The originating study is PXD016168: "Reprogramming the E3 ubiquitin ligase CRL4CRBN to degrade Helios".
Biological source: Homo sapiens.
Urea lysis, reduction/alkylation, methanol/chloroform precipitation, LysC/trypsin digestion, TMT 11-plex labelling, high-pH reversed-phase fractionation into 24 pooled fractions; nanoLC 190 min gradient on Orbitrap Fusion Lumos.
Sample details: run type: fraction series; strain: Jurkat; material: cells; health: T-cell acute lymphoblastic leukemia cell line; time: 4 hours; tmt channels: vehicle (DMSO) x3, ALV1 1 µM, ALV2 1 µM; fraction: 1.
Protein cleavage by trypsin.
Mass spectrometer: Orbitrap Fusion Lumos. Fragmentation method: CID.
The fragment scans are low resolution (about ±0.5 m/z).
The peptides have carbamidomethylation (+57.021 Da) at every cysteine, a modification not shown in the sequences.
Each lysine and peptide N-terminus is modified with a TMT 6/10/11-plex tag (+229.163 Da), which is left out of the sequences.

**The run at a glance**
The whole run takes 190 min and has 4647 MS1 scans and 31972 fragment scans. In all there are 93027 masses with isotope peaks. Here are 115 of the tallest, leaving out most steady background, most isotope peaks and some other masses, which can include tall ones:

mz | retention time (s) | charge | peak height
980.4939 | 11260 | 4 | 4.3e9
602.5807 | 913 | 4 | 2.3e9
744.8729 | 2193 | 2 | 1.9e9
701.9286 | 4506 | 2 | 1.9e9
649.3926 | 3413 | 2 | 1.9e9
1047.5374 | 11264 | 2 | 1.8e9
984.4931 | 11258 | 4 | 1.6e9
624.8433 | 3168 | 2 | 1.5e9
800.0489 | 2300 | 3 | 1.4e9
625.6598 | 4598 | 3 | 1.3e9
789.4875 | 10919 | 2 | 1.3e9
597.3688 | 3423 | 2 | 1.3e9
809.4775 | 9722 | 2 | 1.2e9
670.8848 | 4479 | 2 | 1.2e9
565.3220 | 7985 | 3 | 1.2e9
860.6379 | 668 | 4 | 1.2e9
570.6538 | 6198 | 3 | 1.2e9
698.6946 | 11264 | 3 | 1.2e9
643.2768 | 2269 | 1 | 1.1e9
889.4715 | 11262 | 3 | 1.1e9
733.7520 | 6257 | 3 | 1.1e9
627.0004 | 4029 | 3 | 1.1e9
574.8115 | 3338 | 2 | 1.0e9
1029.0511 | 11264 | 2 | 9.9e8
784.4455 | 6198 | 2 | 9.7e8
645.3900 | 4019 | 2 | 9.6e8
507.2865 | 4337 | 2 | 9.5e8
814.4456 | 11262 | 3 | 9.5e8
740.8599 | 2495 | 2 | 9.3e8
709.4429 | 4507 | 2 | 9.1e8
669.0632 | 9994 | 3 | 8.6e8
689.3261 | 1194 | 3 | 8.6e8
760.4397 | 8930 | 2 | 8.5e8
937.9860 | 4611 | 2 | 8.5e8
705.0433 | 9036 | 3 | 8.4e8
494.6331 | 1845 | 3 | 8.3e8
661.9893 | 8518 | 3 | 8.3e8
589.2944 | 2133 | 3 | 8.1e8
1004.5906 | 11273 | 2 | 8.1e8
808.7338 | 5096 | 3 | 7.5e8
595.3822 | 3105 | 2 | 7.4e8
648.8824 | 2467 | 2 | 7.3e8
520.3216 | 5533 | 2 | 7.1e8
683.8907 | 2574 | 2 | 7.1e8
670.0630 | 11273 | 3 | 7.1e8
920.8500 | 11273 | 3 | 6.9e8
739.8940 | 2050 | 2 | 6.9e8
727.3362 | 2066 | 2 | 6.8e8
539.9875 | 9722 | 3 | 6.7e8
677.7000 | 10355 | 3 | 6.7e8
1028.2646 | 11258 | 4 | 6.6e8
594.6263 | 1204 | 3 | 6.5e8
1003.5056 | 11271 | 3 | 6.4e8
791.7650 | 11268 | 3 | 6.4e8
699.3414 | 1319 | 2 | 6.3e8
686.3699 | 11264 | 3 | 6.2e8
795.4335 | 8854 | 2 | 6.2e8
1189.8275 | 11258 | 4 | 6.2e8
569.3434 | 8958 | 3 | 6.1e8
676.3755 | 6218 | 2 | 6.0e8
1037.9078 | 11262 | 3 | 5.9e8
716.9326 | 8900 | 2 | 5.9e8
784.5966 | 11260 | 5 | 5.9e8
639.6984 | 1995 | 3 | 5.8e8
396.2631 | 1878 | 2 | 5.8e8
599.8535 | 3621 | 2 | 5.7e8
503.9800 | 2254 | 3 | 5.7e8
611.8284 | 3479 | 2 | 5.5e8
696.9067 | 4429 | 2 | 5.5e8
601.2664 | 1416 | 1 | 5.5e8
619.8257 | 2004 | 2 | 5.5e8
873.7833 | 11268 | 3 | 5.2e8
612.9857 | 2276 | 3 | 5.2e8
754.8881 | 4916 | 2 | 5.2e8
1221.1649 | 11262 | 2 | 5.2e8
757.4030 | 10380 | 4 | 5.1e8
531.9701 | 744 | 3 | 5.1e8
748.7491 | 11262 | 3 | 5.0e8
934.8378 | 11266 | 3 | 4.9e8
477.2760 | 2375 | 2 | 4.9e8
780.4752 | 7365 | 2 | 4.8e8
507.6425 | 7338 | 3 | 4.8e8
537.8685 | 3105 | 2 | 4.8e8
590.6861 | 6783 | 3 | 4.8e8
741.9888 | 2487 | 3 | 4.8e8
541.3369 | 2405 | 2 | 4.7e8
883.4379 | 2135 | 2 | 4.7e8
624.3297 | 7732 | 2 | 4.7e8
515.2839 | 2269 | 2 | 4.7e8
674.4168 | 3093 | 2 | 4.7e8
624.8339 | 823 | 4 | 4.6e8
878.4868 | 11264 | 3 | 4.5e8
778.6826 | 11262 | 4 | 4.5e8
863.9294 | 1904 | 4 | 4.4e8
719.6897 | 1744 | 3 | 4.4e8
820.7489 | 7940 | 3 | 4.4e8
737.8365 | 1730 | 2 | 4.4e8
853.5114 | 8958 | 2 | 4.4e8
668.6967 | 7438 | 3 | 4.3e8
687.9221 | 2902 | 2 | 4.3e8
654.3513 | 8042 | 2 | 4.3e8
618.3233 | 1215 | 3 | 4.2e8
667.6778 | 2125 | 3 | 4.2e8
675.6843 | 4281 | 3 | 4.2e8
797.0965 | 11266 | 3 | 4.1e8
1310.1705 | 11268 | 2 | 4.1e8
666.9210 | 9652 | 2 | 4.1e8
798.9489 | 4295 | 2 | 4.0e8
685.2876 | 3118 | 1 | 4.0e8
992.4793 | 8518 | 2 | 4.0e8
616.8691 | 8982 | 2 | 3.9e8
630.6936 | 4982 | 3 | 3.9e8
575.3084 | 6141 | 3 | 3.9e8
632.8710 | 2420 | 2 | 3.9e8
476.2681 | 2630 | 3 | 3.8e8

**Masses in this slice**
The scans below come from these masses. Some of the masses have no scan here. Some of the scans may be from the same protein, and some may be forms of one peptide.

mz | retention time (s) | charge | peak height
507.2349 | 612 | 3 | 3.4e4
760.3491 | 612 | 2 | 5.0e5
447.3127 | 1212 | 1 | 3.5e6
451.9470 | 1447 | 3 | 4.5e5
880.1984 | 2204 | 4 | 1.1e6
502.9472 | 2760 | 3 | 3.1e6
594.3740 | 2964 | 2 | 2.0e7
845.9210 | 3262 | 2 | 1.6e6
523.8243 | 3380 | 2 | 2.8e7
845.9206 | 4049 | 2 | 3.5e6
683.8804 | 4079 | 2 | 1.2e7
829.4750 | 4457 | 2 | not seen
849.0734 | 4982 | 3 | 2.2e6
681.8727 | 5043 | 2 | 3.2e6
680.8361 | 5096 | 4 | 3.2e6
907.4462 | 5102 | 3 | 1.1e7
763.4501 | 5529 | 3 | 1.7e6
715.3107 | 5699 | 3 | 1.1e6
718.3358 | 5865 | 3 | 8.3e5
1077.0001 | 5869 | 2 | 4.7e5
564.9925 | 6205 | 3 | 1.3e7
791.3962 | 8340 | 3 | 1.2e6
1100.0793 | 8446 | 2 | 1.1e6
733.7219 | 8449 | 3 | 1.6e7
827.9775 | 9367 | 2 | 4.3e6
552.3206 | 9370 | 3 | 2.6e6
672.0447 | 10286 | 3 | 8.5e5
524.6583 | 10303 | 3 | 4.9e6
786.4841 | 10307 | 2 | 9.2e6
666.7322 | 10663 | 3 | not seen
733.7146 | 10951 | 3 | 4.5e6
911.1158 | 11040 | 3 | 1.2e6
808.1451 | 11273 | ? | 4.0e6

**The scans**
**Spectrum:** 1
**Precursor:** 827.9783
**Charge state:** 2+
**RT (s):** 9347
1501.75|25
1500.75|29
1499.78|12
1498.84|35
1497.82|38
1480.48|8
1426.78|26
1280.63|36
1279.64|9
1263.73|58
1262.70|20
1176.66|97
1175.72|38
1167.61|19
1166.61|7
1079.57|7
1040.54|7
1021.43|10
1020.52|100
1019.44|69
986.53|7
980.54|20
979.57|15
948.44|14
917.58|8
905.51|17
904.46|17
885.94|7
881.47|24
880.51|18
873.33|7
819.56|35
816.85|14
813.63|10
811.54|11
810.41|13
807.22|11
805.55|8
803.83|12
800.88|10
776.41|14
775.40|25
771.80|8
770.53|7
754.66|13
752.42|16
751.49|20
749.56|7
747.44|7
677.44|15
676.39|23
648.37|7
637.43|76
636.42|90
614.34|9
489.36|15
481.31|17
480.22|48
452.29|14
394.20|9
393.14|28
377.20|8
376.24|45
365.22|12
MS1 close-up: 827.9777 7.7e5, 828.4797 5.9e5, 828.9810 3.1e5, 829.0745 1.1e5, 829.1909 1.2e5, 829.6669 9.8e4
First choice: YSPVVEDFIK [99%]
Protein: Protein SAAL1 (SAAL1, Q96ER3)
Matched peaks: {"y1": 376.24, "y2": 489.36, "y3": 636.42, "y4": 751.49, "y5": 880.51, "y6": 979.57, "y8": 1175.72, "y9": 1262.70, "b1": 393.14, "b2": 480.22, "b4": 676.39, "b5": 775.40, "b6": 904.46, "b7": 1019.44, "b8": 1166.61, "b9": 1279.64, "a1": 365.22, "a2": 452.29, "a4": 648.37, "a5": 747.44, "y1 iso1": 377.20, "b1 iso1": 394.20, "b2 iso1": 481.31, "b5 iso1": 776.41}

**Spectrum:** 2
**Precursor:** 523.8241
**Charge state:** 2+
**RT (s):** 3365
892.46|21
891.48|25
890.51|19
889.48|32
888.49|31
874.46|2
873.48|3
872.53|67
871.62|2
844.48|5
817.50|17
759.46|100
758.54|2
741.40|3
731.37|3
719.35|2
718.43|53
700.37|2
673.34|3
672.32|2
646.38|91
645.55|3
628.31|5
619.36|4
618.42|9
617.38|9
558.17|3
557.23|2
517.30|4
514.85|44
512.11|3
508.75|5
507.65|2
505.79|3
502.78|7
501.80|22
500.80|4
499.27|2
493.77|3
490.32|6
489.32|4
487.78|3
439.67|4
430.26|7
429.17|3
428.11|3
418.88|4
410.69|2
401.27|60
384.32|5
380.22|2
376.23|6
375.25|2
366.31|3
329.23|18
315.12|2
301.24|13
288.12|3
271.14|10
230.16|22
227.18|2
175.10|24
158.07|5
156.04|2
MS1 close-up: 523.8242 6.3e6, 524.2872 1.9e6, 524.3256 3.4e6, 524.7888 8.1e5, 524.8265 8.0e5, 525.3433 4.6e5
First choice: VTSELLR [99%]
Protein: Xaa-Pro aminopeptidase 1 (XPNPEP1, Q9NQW7) (or a close relative)
Matched peaks: {"y1": 175.10, "y2": 288.12, "y3": 401.27, "y5": 617.38, "y6": 718.43, "b1": 329.23, "b2": 430.26, "b3": 517.30, "b4": 646.38, "b5": 759.46, "b6": 872.53, "y1-NH3": 158.07, "y2-NH3": 271.14, "y3-NH3": 384.32, "y6-H2O": 700.37, "b3-H2O": 499.27, "b4-H2O": 628.31, "b5-H2O": 741.40, "a1": 301.24, "a3": 489.32, "a4": 618.42, "a6": 844.48, "parent-H2O^2": 514.85, "y6 iso1": 719.35, "b6 iso1": 873.48}

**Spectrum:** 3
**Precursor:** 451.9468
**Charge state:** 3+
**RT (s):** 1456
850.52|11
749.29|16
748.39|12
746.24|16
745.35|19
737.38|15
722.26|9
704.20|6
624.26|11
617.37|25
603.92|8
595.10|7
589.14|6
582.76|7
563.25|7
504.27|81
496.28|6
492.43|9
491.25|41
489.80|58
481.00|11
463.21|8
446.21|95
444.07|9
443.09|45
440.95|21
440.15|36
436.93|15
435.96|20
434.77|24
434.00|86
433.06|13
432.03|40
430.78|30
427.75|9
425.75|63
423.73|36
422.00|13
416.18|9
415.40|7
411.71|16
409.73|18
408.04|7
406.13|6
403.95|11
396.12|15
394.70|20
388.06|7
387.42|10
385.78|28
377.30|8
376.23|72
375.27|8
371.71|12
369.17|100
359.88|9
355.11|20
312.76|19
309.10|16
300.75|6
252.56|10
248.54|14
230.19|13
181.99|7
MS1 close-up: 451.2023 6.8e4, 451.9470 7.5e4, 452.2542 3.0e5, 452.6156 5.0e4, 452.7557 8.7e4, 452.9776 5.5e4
First choice: HQELLQK [80%]; LHQELGAK [15%]
The evidence is split between these peptides.
Protein: Inner centromere protein (INCENP, Q9NQS7), if the peptide is right
Matched peaks for the first candidate: {"y1": 376.23, "y2": 504.27, "y3": 617.37, "b3": 624.26, "b3^2": 312.76, "b4": 737.38, "b4^2": 369.17, "b5": 850.52, "b5^2": 425.75, "b6^2": 489.80, "parent-H2O^3": 446.21, "y1 iso1": 377.30}

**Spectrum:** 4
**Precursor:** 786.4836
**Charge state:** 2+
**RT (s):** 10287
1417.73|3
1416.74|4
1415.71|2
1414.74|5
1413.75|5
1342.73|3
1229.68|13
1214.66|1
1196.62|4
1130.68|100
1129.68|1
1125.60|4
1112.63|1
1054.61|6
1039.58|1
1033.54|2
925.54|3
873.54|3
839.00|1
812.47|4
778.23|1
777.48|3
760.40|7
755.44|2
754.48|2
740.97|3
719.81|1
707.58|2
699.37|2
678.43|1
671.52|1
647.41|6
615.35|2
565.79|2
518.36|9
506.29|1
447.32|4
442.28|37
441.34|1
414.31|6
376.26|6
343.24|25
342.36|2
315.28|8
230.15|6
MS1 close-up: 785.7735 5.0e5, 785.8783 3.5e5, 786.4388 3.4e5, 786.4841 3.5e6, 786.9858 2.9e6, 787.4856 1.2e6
First choice: LVPCILEAAK [99%]
Protein: Protein SAAL1 (SAAL1, Q96ER3)
Matched peaks: {"y1": 376.26, "y2": 447.32, "y3": 518.36, "y4": 647.41, "y5": 760.40, "y6": 873.54, "y8": 1130.68, "y9": 1229.68, "y9^2": 615.35, "b1": 343.24, "b2": 442.28, "b4": 699.37, "b5": 812.47, "b6": 925.54, "b7": 1054.61, "b8": 1125.60, "b9": 1196.62, "y8-H2O": 1112.63, "a1": 315.28, "a2": 414.31, "parent-H2O^2": 777.48}

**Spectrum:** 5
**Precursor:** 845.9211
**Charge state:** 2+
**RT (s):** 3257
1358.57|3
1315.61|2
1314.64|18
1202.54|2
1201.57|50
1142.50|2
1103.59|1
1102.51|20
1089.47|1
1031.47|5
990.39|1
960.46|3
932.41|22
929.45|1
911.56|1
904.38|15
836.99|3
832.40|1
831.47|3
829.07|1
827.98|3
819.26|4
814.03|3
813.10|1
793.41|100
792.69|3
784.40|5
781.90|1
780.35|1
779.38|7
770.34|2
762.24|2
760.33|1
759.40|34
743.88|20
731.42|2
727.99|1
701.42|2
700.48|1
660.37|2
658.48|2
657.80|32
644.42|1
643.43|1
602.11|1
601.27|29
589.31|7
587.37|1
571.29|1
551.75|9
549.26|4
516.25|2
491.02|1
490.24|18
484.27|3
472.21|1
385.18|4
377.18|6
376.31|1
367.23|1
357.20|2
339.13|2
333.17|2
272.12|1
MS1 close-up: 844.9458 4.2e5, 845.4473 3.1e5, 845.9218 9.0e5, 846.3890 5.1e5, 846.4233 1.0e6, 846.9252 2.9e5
First choice: EENTQEAAVLN[+0.9840]GVS [95%]
Protein: RNA-binding protein FXR1 (FXR1, P51114)
Matched peaks: {"y4": 377.18, "y5": 490.24, "y6": 589.31, "y7": 660.37, "b5": 831.47, "b6": 960.46, "b7": 1031.47, "b8": 1102.51, "b9": 1201.57, "b10": 1314.64, "a6": 932.41, "parent-H2O^2": 836.99, "b5 iso1": 832.40, "b8 iso1": 1103.59, "b9 iso1": 1202.54}

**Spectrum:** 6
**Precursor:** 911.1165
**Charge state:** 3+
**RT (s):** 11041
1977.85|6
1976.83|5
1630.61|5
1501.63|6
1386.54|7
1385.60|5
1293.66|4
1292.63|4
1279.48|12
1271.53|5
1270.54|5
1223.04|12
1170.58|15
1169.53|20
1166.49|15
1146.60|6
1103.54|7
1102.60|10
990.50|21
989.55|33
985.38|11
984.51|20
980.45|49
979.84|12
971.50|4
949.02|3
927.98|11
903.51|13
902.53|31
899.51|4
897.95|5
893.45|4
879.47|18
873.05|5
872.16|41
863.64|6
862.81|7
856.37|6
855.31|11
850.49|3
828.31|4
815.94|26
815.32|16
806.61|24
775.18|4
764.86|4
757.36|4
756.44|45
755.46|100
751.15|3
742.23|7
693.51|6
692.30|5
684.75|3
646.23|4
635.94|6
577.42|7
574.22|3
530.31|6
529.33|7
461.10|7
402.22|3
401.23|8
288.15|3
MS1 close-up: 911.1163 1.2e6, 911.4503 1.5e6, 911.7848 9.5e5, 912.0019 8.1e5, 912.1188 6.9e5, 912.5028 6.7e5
First choice: ALYDYEGQTDDELSFPEGAIIR [99%]
Protein: F-BAR and double SH3 domains protein 2 (FCHSD2, O94868)
Matched peaks: {"y2": 288.15, "y3": 401.23, "y5": 529.33, "y7": 755.46, "y8": 902.53, "y9": 989.55, "y10": 1102.60, "b3": 577.42, "b4": 692.30, "b5": 855.31, "b6": 984.51, "b8": 1169.53, "b9": 1270.54, "b10": 1385.60, "b12^2": 815.32, "b13^2": 872.16, "b15": 1976.83, "b19^2": 1166.49, "b20^2": 1223.04, "b21^2": 1279.48, "y9-H2O": 971.50, "b12-H2O^2": 806.61, "b13-H2O^2": 862.81, "b15-H2O^2": 979.84, "y7 iso1": 756.44, "b5 iso1": 856.37, "y8 iso1": 903.51, "b6 iso1": 985.38, "y9 iso1": 990.50, "y10 iso1": 1103.54, "b8 iso1": 1170.58, "b9 iso1": 1271.53, "b15 iso1": 1977.85}

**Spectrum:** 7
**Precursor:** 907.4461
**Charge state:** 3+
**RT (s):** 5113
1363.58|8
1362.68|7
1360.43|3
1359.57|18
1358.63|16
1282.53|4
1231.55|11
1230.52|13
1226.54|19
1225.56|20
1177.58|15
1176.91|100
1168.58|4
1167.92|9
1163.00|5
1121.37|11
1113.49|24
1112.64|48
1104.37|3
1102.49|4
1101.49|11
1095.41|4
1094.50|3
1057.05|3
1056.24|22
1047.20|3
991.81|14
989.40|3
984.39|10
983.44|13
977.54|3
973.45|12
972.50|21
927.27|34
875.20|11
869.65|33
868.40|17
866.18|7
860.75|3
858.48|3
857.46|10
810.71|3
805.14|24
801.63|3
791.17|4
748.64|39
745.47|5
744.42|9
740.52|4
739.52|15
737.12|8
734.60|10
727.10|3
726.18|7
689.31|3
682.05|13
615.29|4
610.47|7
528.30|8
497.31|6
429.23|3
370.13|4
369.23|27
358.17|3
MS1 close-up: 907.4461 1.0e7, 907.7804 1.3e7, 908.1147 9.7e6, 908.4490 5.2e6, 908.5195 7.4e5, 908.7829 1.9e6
First choice: QAVSELDEEQHLEDEELQPPR [99%]
Protein: Inner centromere protein (INCENP, Q9NQS7)
Matched peaks: {"y3": 369.23, "y4": 497.31, "y5": 610.47, "y7": 868.40, "y8": 983.44, "y10": 1225.56, "y11": 1362.68, "y11^2": 682.05, "y14^2": 875.20, "y16^2": 989.40, "b1": 358.17, "b2": 429.23, "b3": 528.30, "b4": 615.29, "b5": 744.42, "b6": 857.46, "b7": 972.50, "b8": 1101.49, "b9": 1230.52, "b10": 1358.63, "b11^2": 748.64, "b12^2": 805.14, "b13^2": 869.65, "b14^2": 927.27, "b15^2": 991.81, "b16^2": 1056.24, "b18^2": 1176.91, "y9-H2O": 1094.50, "y9-NH3": 1095.41, "y6 or b11-H2O^2": 739.52, "b17^2 or y9": 1112.64, "b5 iso1": 745.47, "b6 iso1": 858.48, "b7 iso1": 973.45, "y8 iso1": 984.39, "b8 iso1": 1102.49, "y10 iso1": 1226.54, "b9 iso1": 1231.55}

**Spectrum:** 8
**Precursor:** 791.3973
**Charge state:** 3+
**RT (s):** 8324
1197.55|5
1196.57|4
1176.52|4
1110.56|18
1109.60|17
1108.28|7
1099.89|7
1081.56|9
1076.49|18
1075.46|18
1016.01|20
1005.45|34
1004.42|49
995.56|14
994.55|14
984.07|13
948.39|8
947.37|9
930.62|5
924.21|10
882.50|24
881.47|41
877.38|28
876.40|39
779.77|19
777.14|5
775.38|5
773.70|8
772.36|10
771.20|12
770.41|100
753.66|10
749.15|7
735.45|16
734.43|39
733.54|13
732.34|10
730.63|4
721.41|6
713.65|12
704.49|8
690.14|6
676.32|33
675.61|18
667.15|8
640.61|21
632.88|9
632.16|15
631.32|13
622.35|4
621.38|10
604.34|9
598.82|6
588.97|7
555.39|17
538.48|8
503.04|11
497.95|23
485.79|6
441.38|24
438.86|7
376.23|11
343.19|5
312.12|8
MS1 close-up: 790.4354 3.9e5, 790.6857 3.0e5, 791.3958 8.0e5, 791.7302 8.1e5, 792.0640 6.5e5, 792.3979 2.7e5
First choice: YVELFLN[+0.9840]STAGASGGAYEHR [98%]
Protein: Heterogeneous nuclear ribonucleoprotein H (HNRNPH1, P31943)
Matched peaks: {"y2": 312.12, "y4": 604.34, "y6": 732.34, "y8": 876.40, "y8^2": 438.86, "y9": 947.37, "y10": 1004.42, "y10^2": 503.04, "y11": 1075.46, "y11^2": 538.48, "y12": 1176.52, "y12^2": 588.97, "y13^2": 632.16, "b3": 621.38, "b4": 734.43, "b5": 881.47, "b6": 994.55, "b7": 1109.60, "b8": 1196.57, "b8^2": 598.82, "b11^2": 713.65, "b12^2": 749.15, "b10-H2O^2": 676.32, "b11-H2O^2": 704.49, "a7": 1081.56, "b5^2 or y3": 441.38, "y15^3 or b6^2": 497.95, "b3 iso1": 622.35, "b4 iso1": 735.45, "y8 iso1": 877.38, "b5 iso1": 882.50, "y10 iso1": 1005.45}

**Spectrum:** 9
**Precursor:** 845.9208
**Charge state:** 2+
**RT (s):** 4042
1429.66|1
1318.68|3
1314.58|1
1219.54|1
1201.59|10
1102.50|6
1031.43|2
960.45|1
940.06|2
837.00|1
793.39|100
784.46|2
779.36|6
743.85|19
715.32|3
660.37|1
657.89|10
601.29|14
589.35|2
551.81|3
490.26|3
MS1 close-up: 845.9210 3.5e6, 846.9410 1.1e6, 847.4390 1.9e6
The same precursor as scan 5, but 13 min later. Shared peaks include that scan's b6, b7, b8, b9, y5, y6 and y7.
First choice: EENTQEAAVLN[+0.9840]GVS [90%]
Protein: RNA-binding protein FXR1 (FXR1, P51114)
Matched peaks: {"y5": 490.26, "y6": 589.35, "y7": 660.37, "b6": 960.45, "b7": 1031.43, "b8": 1102.50, "b9": 1201.59, "b11": 1429.66, "y13-H2O^2 or b10^2": 657.89}

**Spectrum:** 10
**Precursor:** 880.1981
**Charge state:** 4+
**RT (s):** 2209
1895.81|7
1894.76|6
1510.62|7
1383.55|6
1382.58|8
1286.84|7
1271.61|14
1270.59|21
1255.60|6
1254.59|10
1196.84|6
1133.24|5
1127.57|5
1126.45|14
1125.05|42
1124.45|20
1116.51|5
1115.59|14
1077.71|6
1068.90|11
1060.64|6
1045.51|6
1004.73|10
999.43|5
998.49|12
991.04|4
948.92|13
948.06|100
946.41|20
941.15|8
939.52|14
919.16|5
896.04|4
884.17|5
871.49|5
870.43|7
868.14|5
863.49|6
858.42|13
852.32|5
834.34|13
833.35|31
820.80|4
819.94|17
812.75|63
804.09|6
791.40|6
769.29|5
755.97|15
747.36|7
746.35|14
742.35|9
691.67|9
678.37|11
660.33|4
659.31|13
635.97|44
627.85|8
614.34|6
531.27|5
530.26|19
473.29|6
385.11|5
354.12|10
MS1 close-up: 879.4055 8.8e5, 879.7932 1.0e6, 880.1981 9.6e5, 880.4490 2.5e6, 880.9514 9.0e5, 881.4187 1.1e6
First choice: QQQQQQQQQQQQQPQQPQVLSSEGGQLR [99%]
Protein: DNA polymerase subunit gamma-1 (POLG, P54098)
Matched peaks: {"y4": 473.29, "y5": 530.26, "y6": 659.31, "y7": 746.35, "y8": 833.35, "y9": 946.41, "y10": 1045.51, "y12": 1270.59, "y12^2": 635.97, "y15^2": 812.75, "y18^2": 1004.73, "y19^2": 1068.90, "y21^2": 1196.84, "b3": 614.34, "b4": 742.35, "b5": 870.43, "b6": 998.49, "b7": 1126.45, "b8": 1254.59, "b8^2": 627.85, "b9": 1382.58, "b10": 1510.62, "b10^2": 755.97, "b11^2": 819.94, "b13": 1894.76, "b13^2": 948.06, "b15^2": 1060.64, "b16^2": 1125.05, "b19^2": 1286.84, "b5-H2O": 852.32, "b16-H2O^2": 1115.59, "y5 iso1": 531.27, "y6 iso1": 660.33, "y7 iso1": 747.36, "y8 iso1": 834.34, "b6 iso1": 999.43, "b7 iso1": 1127.57, "b8 iso1": 1255.60, "y12 iso1": 1271.61, "b9 iso1": 1383.55, "b13 iso1": 1895.81}

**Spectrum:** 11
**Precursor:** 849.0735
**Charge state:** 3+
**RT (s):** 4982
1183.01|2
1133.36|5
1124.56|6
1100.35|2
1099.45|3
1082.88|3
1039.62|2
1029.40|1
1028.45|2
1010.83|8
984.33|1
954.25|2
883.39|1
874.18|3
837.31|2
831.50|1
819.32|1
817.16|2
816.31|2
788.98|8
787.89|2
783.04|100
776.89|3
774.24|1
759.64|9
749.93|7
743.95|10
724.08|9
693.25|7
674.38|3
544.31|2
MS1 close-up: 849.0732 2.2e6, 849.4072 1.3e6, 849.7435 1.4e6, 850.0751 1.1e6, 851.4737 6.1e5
First choice: DKEEEEEVAGGDCIGSTVY [99%]
Protein: Protein SAAL1 (SAAL1, Q96ER3)
Matched peaks: {"y10": 1028.45, "y11": 1099.45, "b8^2": 724.08, "b9^2": 759.64, "b12^2": 874.18, "b14^2": 1010.83, "b16^2": 1082.88, "b17^2": 1133.36, "y10 iso1": 1029.40, "y11 iso1": 1100.35}

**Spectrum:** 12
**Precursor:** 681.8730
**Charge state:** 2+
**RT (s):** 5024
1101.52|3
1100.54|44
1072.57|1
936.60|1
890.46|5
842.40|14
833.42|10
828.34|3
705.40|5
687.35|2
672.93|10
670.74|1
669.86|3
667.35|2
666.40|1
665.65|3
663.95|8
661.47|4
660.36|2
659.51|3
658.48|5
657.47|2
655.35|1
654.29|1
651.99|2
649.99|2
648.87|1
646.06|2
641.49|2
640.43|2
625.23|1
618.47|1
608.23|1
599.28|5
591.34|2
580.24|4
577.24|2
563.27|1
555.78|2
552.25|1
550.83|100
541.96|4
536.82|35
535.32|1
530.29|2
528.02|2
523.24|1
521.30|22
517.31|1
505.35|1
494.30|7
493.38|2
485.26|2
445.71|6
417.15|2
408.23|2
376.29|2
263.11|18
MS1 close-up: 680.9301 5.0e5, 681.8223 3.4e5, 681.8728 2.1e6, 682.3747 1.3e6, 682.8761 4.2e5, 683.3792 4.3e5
First choice: GPHPSQGPIPF [99%]
Protein: pre-mRNA 3' end processing protein WDR33 (WDR33, Q9C0J8)
Matched peaks: {"y2": 263.11, "y3": 376.29, "y5": 530.29, "y6": 658.48, "y8": 842.40, "b3": 521.30, "b5": 705.40, "b6": 833.42, "b7": 890.46, "b7^2": 445.71, "b9": 1100.54, "b9^2": 550.83, "b10^2": 599.28, "a3": 493.38, "parent-H2O^2": 672.93, "y6 iso1": 659.51, "b9 iso1": 1101.52}

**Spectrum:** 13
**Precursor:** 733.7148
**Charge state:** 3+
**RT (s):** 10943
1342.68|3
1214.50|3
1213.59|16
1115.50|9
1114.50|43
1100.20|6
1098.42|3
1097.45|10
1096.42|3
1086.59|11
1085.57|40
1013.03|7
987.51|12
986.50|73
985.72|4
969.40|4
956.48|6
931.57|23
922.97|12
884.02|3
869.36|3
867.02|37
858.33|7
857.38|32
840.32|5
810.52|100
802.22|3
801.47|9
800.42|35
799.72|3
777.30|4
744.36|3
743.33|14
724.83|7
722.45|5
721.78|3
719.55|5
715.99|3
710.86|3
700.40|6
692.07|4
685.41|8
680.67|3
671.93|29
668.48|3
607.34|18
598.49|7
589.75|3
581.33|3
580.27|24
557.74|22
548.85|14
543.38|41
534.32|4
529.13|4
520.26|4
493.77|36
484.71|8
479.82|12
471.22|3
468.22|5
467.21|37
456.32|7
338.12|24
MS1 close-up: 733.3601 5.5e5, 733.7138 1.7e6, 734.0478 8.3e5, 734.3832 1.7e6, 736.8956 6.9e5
First choice: LLTQDWVQENYLEYR [99%]
Protein: Melanoma-associated antigen 4 (MAGEA4, P43358) (or a close relative)
Matched peaks: {"y2": 338.12, "y3": 467.21, "y4": 580.27, "y5": 743.33, "y6": 857.38, "y7^2": 493.77, "y8": 1114.50, "y8^2": 557.74, "y10^2": 700.40, "b2": 456.32, "b4": 685.41, "b5": 800.42, "b7": 1085.57, "b7^2": 543.38, "b9": 1342.68, "b9^2": 671.93, "b11^2": 810.52, "b12^2": 867.02, "b13^2": 931.57, "b14^2": 1013.03, "y6-NH3": 840.32, "y8-H2O": 1096.42, "y8-NH3": 1097.45, "y8-H2O^2": 548.85, "b4-NH3": 668.48, "b7-H2O^2": 534.32, "y9^2 or b8^2": 607.34, "b13-H2O^2 or b13-NH3^2": 922.97, "b6 or y7": 986.50, "y9 or b8": 1213.59, "y3 iso1": 468.22, "y4 iso1": 581.33, "y5 iso1": 744.36, "b5 iso1": 801.47, "y6 iso1": 858.33, "b7 iso1": 1086.59, "y8-NH3 iso1": 1098.42, "y8 iso1": 1115.50}

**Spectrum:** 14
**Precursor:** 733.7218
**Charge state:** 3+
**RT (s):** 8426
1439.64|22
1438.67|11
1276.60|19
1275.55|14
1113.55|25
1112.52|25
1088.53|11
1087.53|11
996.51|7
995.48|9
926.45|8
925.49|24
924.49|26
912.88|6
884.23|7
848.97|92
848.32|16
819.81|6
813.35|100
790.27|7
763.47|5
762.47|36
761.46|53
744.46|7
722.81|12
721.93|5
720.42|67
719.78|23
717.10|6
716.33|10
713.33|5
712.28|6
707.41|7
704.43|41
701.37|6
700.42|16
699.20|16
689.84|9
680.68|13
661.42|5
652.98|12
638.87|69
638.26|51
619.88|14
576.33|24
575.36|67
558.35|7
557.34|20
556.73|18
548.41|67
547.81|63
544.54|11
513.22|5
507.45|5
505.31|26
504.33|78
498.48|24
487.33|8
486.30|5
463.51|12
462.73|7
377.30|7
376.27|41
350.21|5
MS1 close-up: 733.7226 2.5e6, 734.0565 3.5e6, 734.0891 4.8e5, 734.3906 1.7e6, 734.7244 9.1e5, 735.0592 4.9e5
First choice: EINNPESVYYWAQK [99%]
Protein: Deoxyhypusine synthase (DHPS, P49366)
Matched peaks: {"y1": 376.27, "y2": 504.33, "y3": 575.36, "y4": 761.46, "y5": 924.49, "y5^2": 462.73, "y6": 1087.53, "y6^2": 544.54, "b4": 700.42, "b7^2": 507.45, "b8": 1112.52, "b8^2": 556.73, "b9": 1275.55, "b9^2": 638.26, "b10": 1438.67, "b10^2": 719.78, "b11^2": 813.35, "b12^2": 848.32, "y2-H2O": 486.30, "y2-NH3": 487.33, "y4-NH3": 744.46, "b7-H2O": 995.48, "b7-H2O^2": 498.48, "b8-H2O^2": 547.81, "y1 iso1": 377.30, "y2 iso1": 505.31, "y3 iso1": 576.33, "b4 iso1": 701.37}

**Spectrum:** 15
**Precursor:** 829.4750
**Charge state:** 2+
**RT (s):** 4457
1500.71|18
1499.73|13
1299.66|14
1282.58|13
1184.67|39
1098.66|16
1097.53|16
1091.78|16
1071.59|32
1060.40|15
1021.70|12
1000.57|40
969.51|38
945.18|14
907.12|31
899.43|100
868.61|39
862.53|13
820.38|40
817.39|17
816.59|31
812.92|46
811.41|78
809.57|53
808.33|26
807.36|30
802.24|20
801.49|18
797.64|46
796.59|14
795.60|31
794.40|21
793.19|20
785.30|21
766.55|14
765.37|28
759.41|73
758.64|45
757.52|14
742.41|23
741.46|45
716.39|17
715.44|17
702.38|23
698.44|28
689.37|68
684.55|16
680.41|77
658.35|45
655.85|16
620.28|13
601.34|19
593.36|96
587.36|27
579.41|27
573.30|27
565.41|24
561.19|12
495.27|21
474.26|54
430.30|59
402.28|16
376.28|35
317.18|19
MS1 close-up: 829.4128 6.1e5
First choice: EDIATPLPSEK [99%]
Protein: Bridge-like lipid transfer protein family member 1 (BLTP1, Q2LD37)
Matched peaks: {"y1": 376.28, "y4": 689.37, "y6": 899.43, "y7": 1000.57, "y8": 1071.59, "y9": 1184.67, "y10": 1299.66, "b2": 474.26, "b3": 587.36, "b4": 658.35, "b5": 759.41, "b7": 969.51, "b10": 1282.58, "parent-H2O^2": 820.38}

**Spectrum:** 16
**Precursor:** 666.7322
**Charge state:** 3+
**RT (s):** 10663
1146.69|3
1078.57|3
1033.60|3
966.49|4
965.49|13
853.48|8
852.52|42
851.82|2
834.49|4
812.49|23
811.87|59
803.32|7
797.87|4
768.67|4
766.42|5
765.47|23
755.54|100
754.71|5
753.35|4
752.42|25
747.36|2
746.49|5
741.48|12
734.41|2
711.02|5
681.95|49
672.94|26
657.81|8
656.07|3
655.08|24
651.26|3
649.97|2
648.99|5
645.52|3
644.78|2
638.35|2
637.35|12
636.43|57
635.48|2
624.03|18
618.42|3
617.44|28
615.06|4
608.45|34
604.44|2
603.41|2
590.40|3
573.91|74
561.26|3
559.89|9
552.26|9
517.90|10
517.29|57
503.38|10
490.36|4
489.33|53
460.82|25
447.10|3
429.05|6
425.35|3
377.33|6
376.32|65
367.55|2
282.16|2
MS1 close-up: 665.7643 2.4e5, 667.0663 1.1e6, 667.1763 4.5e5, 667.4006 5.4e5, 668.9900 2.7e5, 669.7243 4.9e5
First choice: QGHISPALLSEFLK [99%]
Protein: Cytochrome b5 reductase 4 (CYB5R4, Q7L1T6)
Matched peaks: {"y1": 376.32, "y2": 489.33, "y3": 636.43, "y4": 765.47, "y5": 852.52, "y6": 965.49, "y7": 1078.57, "y9^2": 624.03, "b3": 552.26, "b5": 752.42, "b6^2": 425.35, "b7^2": 460.82, "b8": 1033.60, "b8^2": 517.29, "b9": 1146.69, "b9^2": 573.91, "b10^2": 617.44, "b11^2": 681.95, "b12^2": 755.54, "b13^2": 811.87, "y5-H2O": 834.49, "b5-H2O": 734.41, "b10-H2O^2": 608.45, "b11-H2O^2": 672.94, "y1 iso1": 377.33, "y2 iso1": 490.36, "y3 iso1": 637.35, "b5 iso1": 753.35, "y4 iso1": 766.42, "y5 iso1": 853.48, "y6 iso1": 966.49}

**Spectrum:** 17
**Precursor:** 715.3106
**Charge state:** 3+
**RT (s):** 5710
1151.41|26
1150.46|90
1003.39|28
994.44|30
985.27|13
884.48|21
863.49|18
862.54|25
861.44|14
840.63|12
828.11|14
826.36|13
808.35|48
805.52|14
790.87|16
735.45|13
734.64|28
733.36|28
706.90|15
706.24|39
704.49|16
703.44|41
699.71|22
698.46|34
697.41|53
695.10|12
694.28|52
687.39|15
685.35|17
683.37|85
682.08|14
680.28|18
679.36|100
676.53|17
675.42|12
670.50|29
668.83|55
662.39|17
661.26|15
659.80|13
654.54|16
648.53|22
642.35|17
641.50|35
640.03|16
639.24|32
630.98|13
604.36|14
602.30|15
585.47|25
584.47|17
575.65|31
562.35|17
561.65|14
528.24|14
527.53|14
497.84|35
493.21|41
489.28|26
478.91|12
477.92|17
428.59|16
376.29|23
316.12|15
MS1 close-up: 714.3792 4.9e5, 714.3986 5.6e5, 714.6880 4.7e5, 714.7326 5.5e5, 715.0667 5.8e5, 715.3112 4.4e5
First choice: ENQDDDGFWEGEFNGR [90%]
Protein: F-BAR and double SH3 domains protein 2 (FCHSD2, O94868)
Matched peaks: {"y4": 493.21, "y6": 679.36, "y7": 808.35, "y8": 994.44, "y8^2": 497.84, "b7": 1003.39, "b8": 1150.46, "b8^2": 575.65, "b9^2": 668.83, "b10^2": 733.36, "b12^2": 826.36, "y6-H2O": 661.26, "b9-H2O^2": 659.80, "y6 iso1": 680.28, "b8 iso1": 1151.41}

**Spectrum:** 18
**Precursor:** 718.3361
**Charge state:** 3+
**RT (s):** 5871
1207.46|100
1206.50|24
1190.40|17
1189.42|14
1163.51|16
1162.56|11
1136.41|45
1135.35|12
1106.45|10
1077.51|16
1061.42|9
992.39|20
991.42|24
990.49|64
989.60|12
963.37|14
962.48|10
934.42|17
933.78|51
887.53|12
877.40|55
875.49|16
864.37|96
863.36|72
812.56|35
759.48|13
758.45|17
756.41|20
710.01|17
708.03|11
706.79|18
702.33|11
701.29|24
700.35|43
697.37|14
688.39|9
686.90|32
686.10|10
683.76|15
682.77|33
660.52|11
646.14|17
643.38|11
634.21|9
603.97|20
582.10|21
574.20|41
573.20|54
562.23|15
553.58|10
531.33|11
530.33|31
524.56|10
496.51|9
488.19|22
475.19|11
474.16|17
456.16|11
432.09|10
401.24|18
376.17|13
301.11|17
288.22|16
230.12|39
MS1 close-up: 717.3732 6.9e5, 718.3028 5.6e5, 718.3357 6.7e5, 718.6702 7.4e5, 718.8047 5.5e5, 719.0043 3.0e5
First choice: EEPDYQDCEDLEIIR [99%]
Protein: SRR1-like protein (SRRD, Q9UH36)
Matched peaks: {"y2": 288.22, "y3": 401.24, "y4": 530.33, "y5": 643.38, "y6": 758.45, "y7": 887.53, "y8^2": 524.56, "y9": 1162.56, "b2": 488.19, "b4": 700.35, "b5": 863.36, "b7": 1106.45, "b8^2": 634.21, "b11^2": 812.56, "b13^2": 933.78, "y4 iso1": 531.33, "b4 iso1": 701.29}

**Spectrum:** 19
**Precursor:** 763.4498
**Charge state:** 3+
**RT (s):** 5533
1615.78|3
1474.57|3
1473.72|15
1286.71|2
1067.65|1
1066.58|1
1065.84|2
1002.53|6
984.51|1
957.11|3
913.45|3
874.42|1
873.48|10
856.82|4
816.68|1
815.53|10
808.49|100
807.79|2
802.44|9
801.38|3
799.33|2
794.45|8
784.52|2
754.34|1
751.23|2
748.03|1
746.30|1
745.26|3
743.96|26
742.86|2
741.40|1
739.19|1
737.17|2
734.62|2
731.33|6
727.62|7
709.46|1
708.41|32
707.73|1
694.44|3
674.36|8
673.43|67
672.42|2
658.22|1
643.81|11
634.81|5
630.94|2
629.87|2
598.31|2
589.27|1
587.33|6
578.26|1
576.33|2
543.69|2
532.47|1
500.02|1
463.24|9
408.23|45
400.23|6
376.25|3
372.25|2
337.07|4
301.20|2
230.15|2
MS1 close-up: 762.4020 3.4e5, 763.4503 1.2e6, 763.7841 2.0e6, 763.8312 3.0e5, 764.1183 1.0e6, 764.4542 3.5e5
First choice: KIDPSSSLEAEPLSK [99%]
Protein: Treslin (TICRR, Q7Z2Z1)
Matched peaks: {"y1": 376.25, "y2": 463.24, "y3": 576.33, "y4": 673.43, "y5": 802.44, "y6": 873.48, "y7": 1002.53, "y12": 1473.72, "b3": 815.53, "b3^2": 408.23, "b6^2": 543.69, "b8": 1286.71, "b8^2": 643.81, "b9^2": 708.41, "b10^2": 743.96, "b11": 1615.78, "b11^2": 808.49, "b12^2": 856.82, "b13^2": 913.45, "b14^2": 957.11, "y5-H2O": 784.52, "b8-H2O^2": 634.81, "a2": 672.42, "y4 iso1": 674.36, "b3 iso1": 816.68, "y6 iso1": 874.42, "y12 iso1": 1474.57}

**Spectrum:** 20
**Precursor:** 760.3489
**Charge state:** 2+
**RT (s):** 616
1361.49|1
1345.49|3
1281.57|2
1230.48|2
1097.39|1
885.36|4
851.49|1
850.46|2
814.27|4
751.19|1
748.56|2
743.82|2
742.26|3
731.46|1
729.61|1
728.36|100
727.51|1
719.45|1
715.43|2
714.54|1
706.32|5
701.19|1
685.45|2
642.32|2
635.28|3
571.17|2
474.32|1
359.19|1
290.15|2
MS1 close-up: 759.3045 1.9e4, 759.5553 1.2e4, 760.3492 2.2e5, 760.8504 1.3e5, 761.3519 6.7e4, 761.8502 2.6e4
First choice: EM[+15.9949]EAPGGPSEDR [90%]
Protein: pre-mRNA 3' end processing protein WDR33 (WDR33, Q9C0J8)
Matched peaks: {"y2": 290.15, "y8": 814.27, "y9": 885.36, "b1": 359.19, "b3": 635.28, "b4": 706.32, "b10": 1230.48, "b11": 1345.49}

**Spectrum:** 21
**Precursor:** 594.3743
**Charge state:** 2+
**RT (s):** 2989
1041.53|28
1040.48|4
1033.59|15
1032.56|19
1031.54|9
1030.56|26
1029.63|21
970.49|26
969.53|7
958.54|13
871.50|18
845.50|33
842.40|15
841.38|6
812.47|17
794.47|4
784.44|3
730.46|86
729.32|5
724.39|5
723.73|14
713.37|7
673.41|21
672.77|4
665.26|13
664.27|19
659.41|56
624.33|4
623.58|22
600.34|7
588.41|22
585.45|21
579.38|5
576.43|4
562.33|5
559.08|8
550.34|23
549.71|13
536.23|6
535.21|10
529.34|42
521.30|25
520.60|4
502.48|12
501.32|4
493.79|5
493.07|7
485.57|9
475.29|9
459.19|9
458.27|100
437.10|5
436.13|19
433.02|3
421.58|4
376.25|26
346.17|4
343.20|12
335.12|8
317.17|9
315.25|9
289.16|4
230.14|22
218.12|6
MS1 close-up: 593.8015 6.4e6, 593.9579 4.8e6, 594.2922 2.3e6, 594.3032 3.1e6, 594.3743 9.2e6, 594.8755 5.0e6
First choice: IDAPSVK [99%]
Protein: Xaa-Pro aminopeptidase 1 (XPNPEP1, Q9NQW7)
Matched peaks: {"y1": 376.25, "y2": 475.29, "y3": 562.33, "y4": 659.41, "y5": 730.46, "y6": 845.50, "b1": 343.20, "b2": 458.27, "b3": 529.34, "b5": 713.37, "b6": 812.47, "b6-H2O": 794.47, "a1": 315.25, "a3": 501.32, "a6": 784.44, "parent-H2O^2": 585.45, "b2 iso1": 459.19}

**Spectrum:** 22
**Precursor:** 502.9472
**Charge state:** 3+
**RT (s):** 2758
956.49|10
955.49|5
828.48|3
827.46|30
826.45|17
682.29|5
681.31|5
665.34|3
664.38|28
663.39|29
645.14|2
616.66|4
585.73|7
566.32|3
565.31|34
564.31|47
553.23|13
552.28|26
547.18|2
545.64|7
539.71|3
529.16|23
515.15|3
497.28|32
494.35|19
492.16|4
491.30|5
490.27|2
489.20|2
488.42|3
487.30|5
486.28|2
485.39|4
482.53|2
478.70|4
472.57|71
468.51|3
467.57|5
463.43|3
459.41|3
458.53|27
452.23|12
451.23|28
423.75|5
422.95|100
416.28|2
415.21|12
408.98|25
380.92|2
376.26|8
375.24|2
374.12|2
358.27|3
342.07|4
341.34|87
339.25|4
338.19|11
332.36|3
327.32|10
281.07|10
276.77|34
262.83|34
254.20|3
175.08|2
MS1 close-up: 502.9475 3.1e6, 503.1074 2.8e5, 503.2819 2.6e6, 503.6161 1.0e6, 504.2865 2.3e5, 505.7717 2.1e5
First choice: QGHEYVILYR [99%]
Protein: Autophagy-related protein 13 (ATG13, O75143)
Matched peaks: {"y1": 175.08, "y2": 338.19, "y3": 451.23, "y4": 564.31, "y5": 663.39, "y6": 826.45, "y7": 955.49, "b1": 358.27, "b2": 415.21, "b3": 552.28, "b3^2": 276.77, "b4": 681.31, "b4^2": 341.34, "b5^2": 422.95, "b6^2": 472.57, "b7^2": 529.16, "parent-H2O^3": 497.28, "b2 iso1": 416.28, "b3 iso1": 553.23}

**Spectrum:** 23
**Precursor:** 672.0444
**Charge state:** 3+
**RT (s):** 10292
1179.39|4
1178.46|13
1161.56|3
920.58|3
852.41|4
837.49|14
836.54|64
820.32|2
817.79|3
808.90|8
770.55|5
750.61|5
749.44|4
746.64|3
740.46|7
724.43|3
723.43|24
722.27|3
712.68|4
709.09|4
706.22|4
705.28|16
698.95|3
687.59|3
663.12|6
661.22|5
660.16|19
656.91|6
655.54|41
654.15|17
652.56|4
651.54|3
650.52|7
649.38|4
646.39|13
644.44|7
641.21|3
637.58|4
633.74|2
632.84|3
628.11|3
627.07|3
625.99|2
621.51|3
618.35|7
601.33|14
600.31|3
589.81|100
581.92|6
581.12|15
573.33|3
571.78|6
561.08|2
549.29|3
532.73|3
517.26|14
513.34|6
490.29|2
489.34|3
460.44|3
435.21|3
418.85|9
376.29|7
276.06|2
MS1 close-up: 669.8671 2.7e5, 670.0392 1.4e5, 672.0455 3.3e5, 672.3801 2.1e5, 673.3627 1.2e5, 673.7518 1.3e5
First choice: VLAPILPDNFSTPTGSR [90%]
Protein: Inner centromere protein (INCENP, Q9NQS7)
Matched peaks: {"y5": 517.26, "y6": 618.35, "y7": 705.28, "y8": 852.41, "y11": 1178.46, "y11^2": 589.81, "b3": 513.34, "b5": 723.43, "b6": 836.54, "b6^2": 418.85, "b10^2": 655.54, "b11^2": 698.95, "b12^2": 749.44, "b16^2": 920.58, "y6-H2O": 600.31, "y6-NH3": 601.33, "y12^2 or b10-H2O^2": 646.39, "y7 iso1": 706.22, "b5 iso1": 724.43, "b6 iso1": 837.49, "y11 iso1": 1179.39}

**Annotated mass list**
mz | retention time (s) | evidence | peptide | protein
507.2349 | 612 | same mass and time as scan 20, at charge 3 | EM[+15.9949]EAPGGPSEDR | WDR33
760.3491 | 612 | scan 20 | EM[+15.9949]EAPGGPSEDR | WDR33
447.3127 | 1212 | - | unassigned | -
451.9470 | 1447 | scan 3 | HQELLQK (uncertain) | INCENP, if the peptide is right
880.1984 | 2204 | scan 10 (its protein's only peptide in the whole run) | QQQQQQQQQQQQQPQQPQVLSSEGGQLR | POLG (rests on one peptide)
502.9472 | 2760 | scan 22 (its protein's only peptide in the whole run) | QGHEYVILYR | ATG13 (rests on one peptide)
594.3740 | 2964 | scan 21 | IDAPSVK | XPNPEP1
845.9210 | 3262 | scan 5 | EENTQEAAVLN[+0.9840]GVS | FXR1
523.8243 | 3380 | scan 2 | VTSELLR | XPNPEP1 (or a close relative)
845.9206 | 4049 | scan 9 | EENTQEAAVLN[+0.9840]GVS | FXR1
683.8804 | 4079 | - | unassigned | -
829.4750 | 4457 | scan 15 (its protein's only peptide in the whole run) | EDIATPLPSEK | BLTP1 (rests on one peptide)
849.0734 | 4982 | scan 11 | DKEEEEEVAGGDCIGSTVY | SAAL1
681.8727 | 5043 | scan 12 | GPHPSQGPIPF | WDR33
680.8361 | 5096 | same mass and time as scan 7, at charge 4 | QAVSELDEEQHLEDEELQPPR | INCENP
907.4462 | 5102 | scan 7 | QAVSELDEEQHLEDEELQPPR | INCENP
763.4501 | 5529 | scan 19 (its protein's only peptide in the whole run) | KIDPSSSLEAEPLSK | TICRR (rests on one peptide)
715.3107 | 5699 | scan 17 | ENQDDDGFWEGEFNGR | FCHSD2
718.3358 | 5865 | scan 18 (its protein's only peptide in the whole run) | EEPDYQDCEDLEIIR | SRRD (rests on one peptide)
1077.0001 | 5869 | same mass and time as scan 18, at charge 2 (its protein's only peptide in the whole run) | EEPDYQDCEDLEIIR | SRRD (rests on one peptide)
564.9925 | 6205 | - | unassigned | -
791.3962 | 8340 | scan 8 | YVELFLN[+0.9840]STAGASGGAYEHR | HNRNPH1
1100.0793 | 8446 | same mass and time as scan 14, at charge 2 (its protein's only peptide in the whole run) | EINNPESVYYWAQK | DHPS (rests on one peptide)
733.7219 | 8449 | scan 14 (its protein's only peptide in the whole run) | EINNPESVYYWAQK | DHPS (rests on one peptide)
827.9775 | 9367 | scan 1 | YSPVVEDFIK | SAAL1
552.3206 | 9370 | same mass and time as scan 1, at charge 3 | YSPVVEDFIK | SAAL1
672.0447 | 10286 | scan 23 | VLAPILPDNFSTPTGSR | INCENP
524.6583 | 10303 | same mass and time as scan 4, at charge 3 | LVPCILEAAK | SAAL1
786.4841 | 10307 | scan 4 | LVPCILEAAK | SAAL1
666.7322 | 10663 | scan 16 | QGHISPALLSEFLK | CYB5R4
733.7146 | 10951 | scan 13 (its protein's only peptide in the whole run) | LLTQDWVQENYLEYR | MAGEA4 (or a close relative) (rests on one peptide)
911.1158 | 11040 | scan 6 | ALYDYEGQTDDELSFPEGAIIR | FCHSD2
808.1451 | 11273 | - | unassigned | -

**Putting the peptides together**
- Scans 1, 4 and 11: 3 peptides of Protein SAAL1 (SAAL1, Q96ER3). These scans cover residues 13-31, 245-254 and 441-450 of its 474 residues.
- Scans 2 and 21: 2 peptides of Xaa-Pro aminopeptidase 1 (XPNPEP1, Q9NQW7). These scans cover residues 5-11 and 242-248 of its 623 residues. 1 of the peptides could also come from a close relative.
- Scans 6 and 17: 2 peptides of F-BAR and double SH3 domains protein 2 (FCHSD2, O94868). These scans cover residues 574-595 and 600-615 of its 740 residues.
- Scans 7 and 23: 2 peptides of Inner centromere protein (INCENP, Q9NQS7). These scans cover residues 281-297 and 455-475 of its 918 residues. Scan 3 may belong here too.
- Scans 12 and 20: 2 peptides of pre-mRNA 3' end processing protein WDR33 (WDR33, Q9C0J8). These scans cover residues 892-902 and 1246-1257 of its 1336 residues.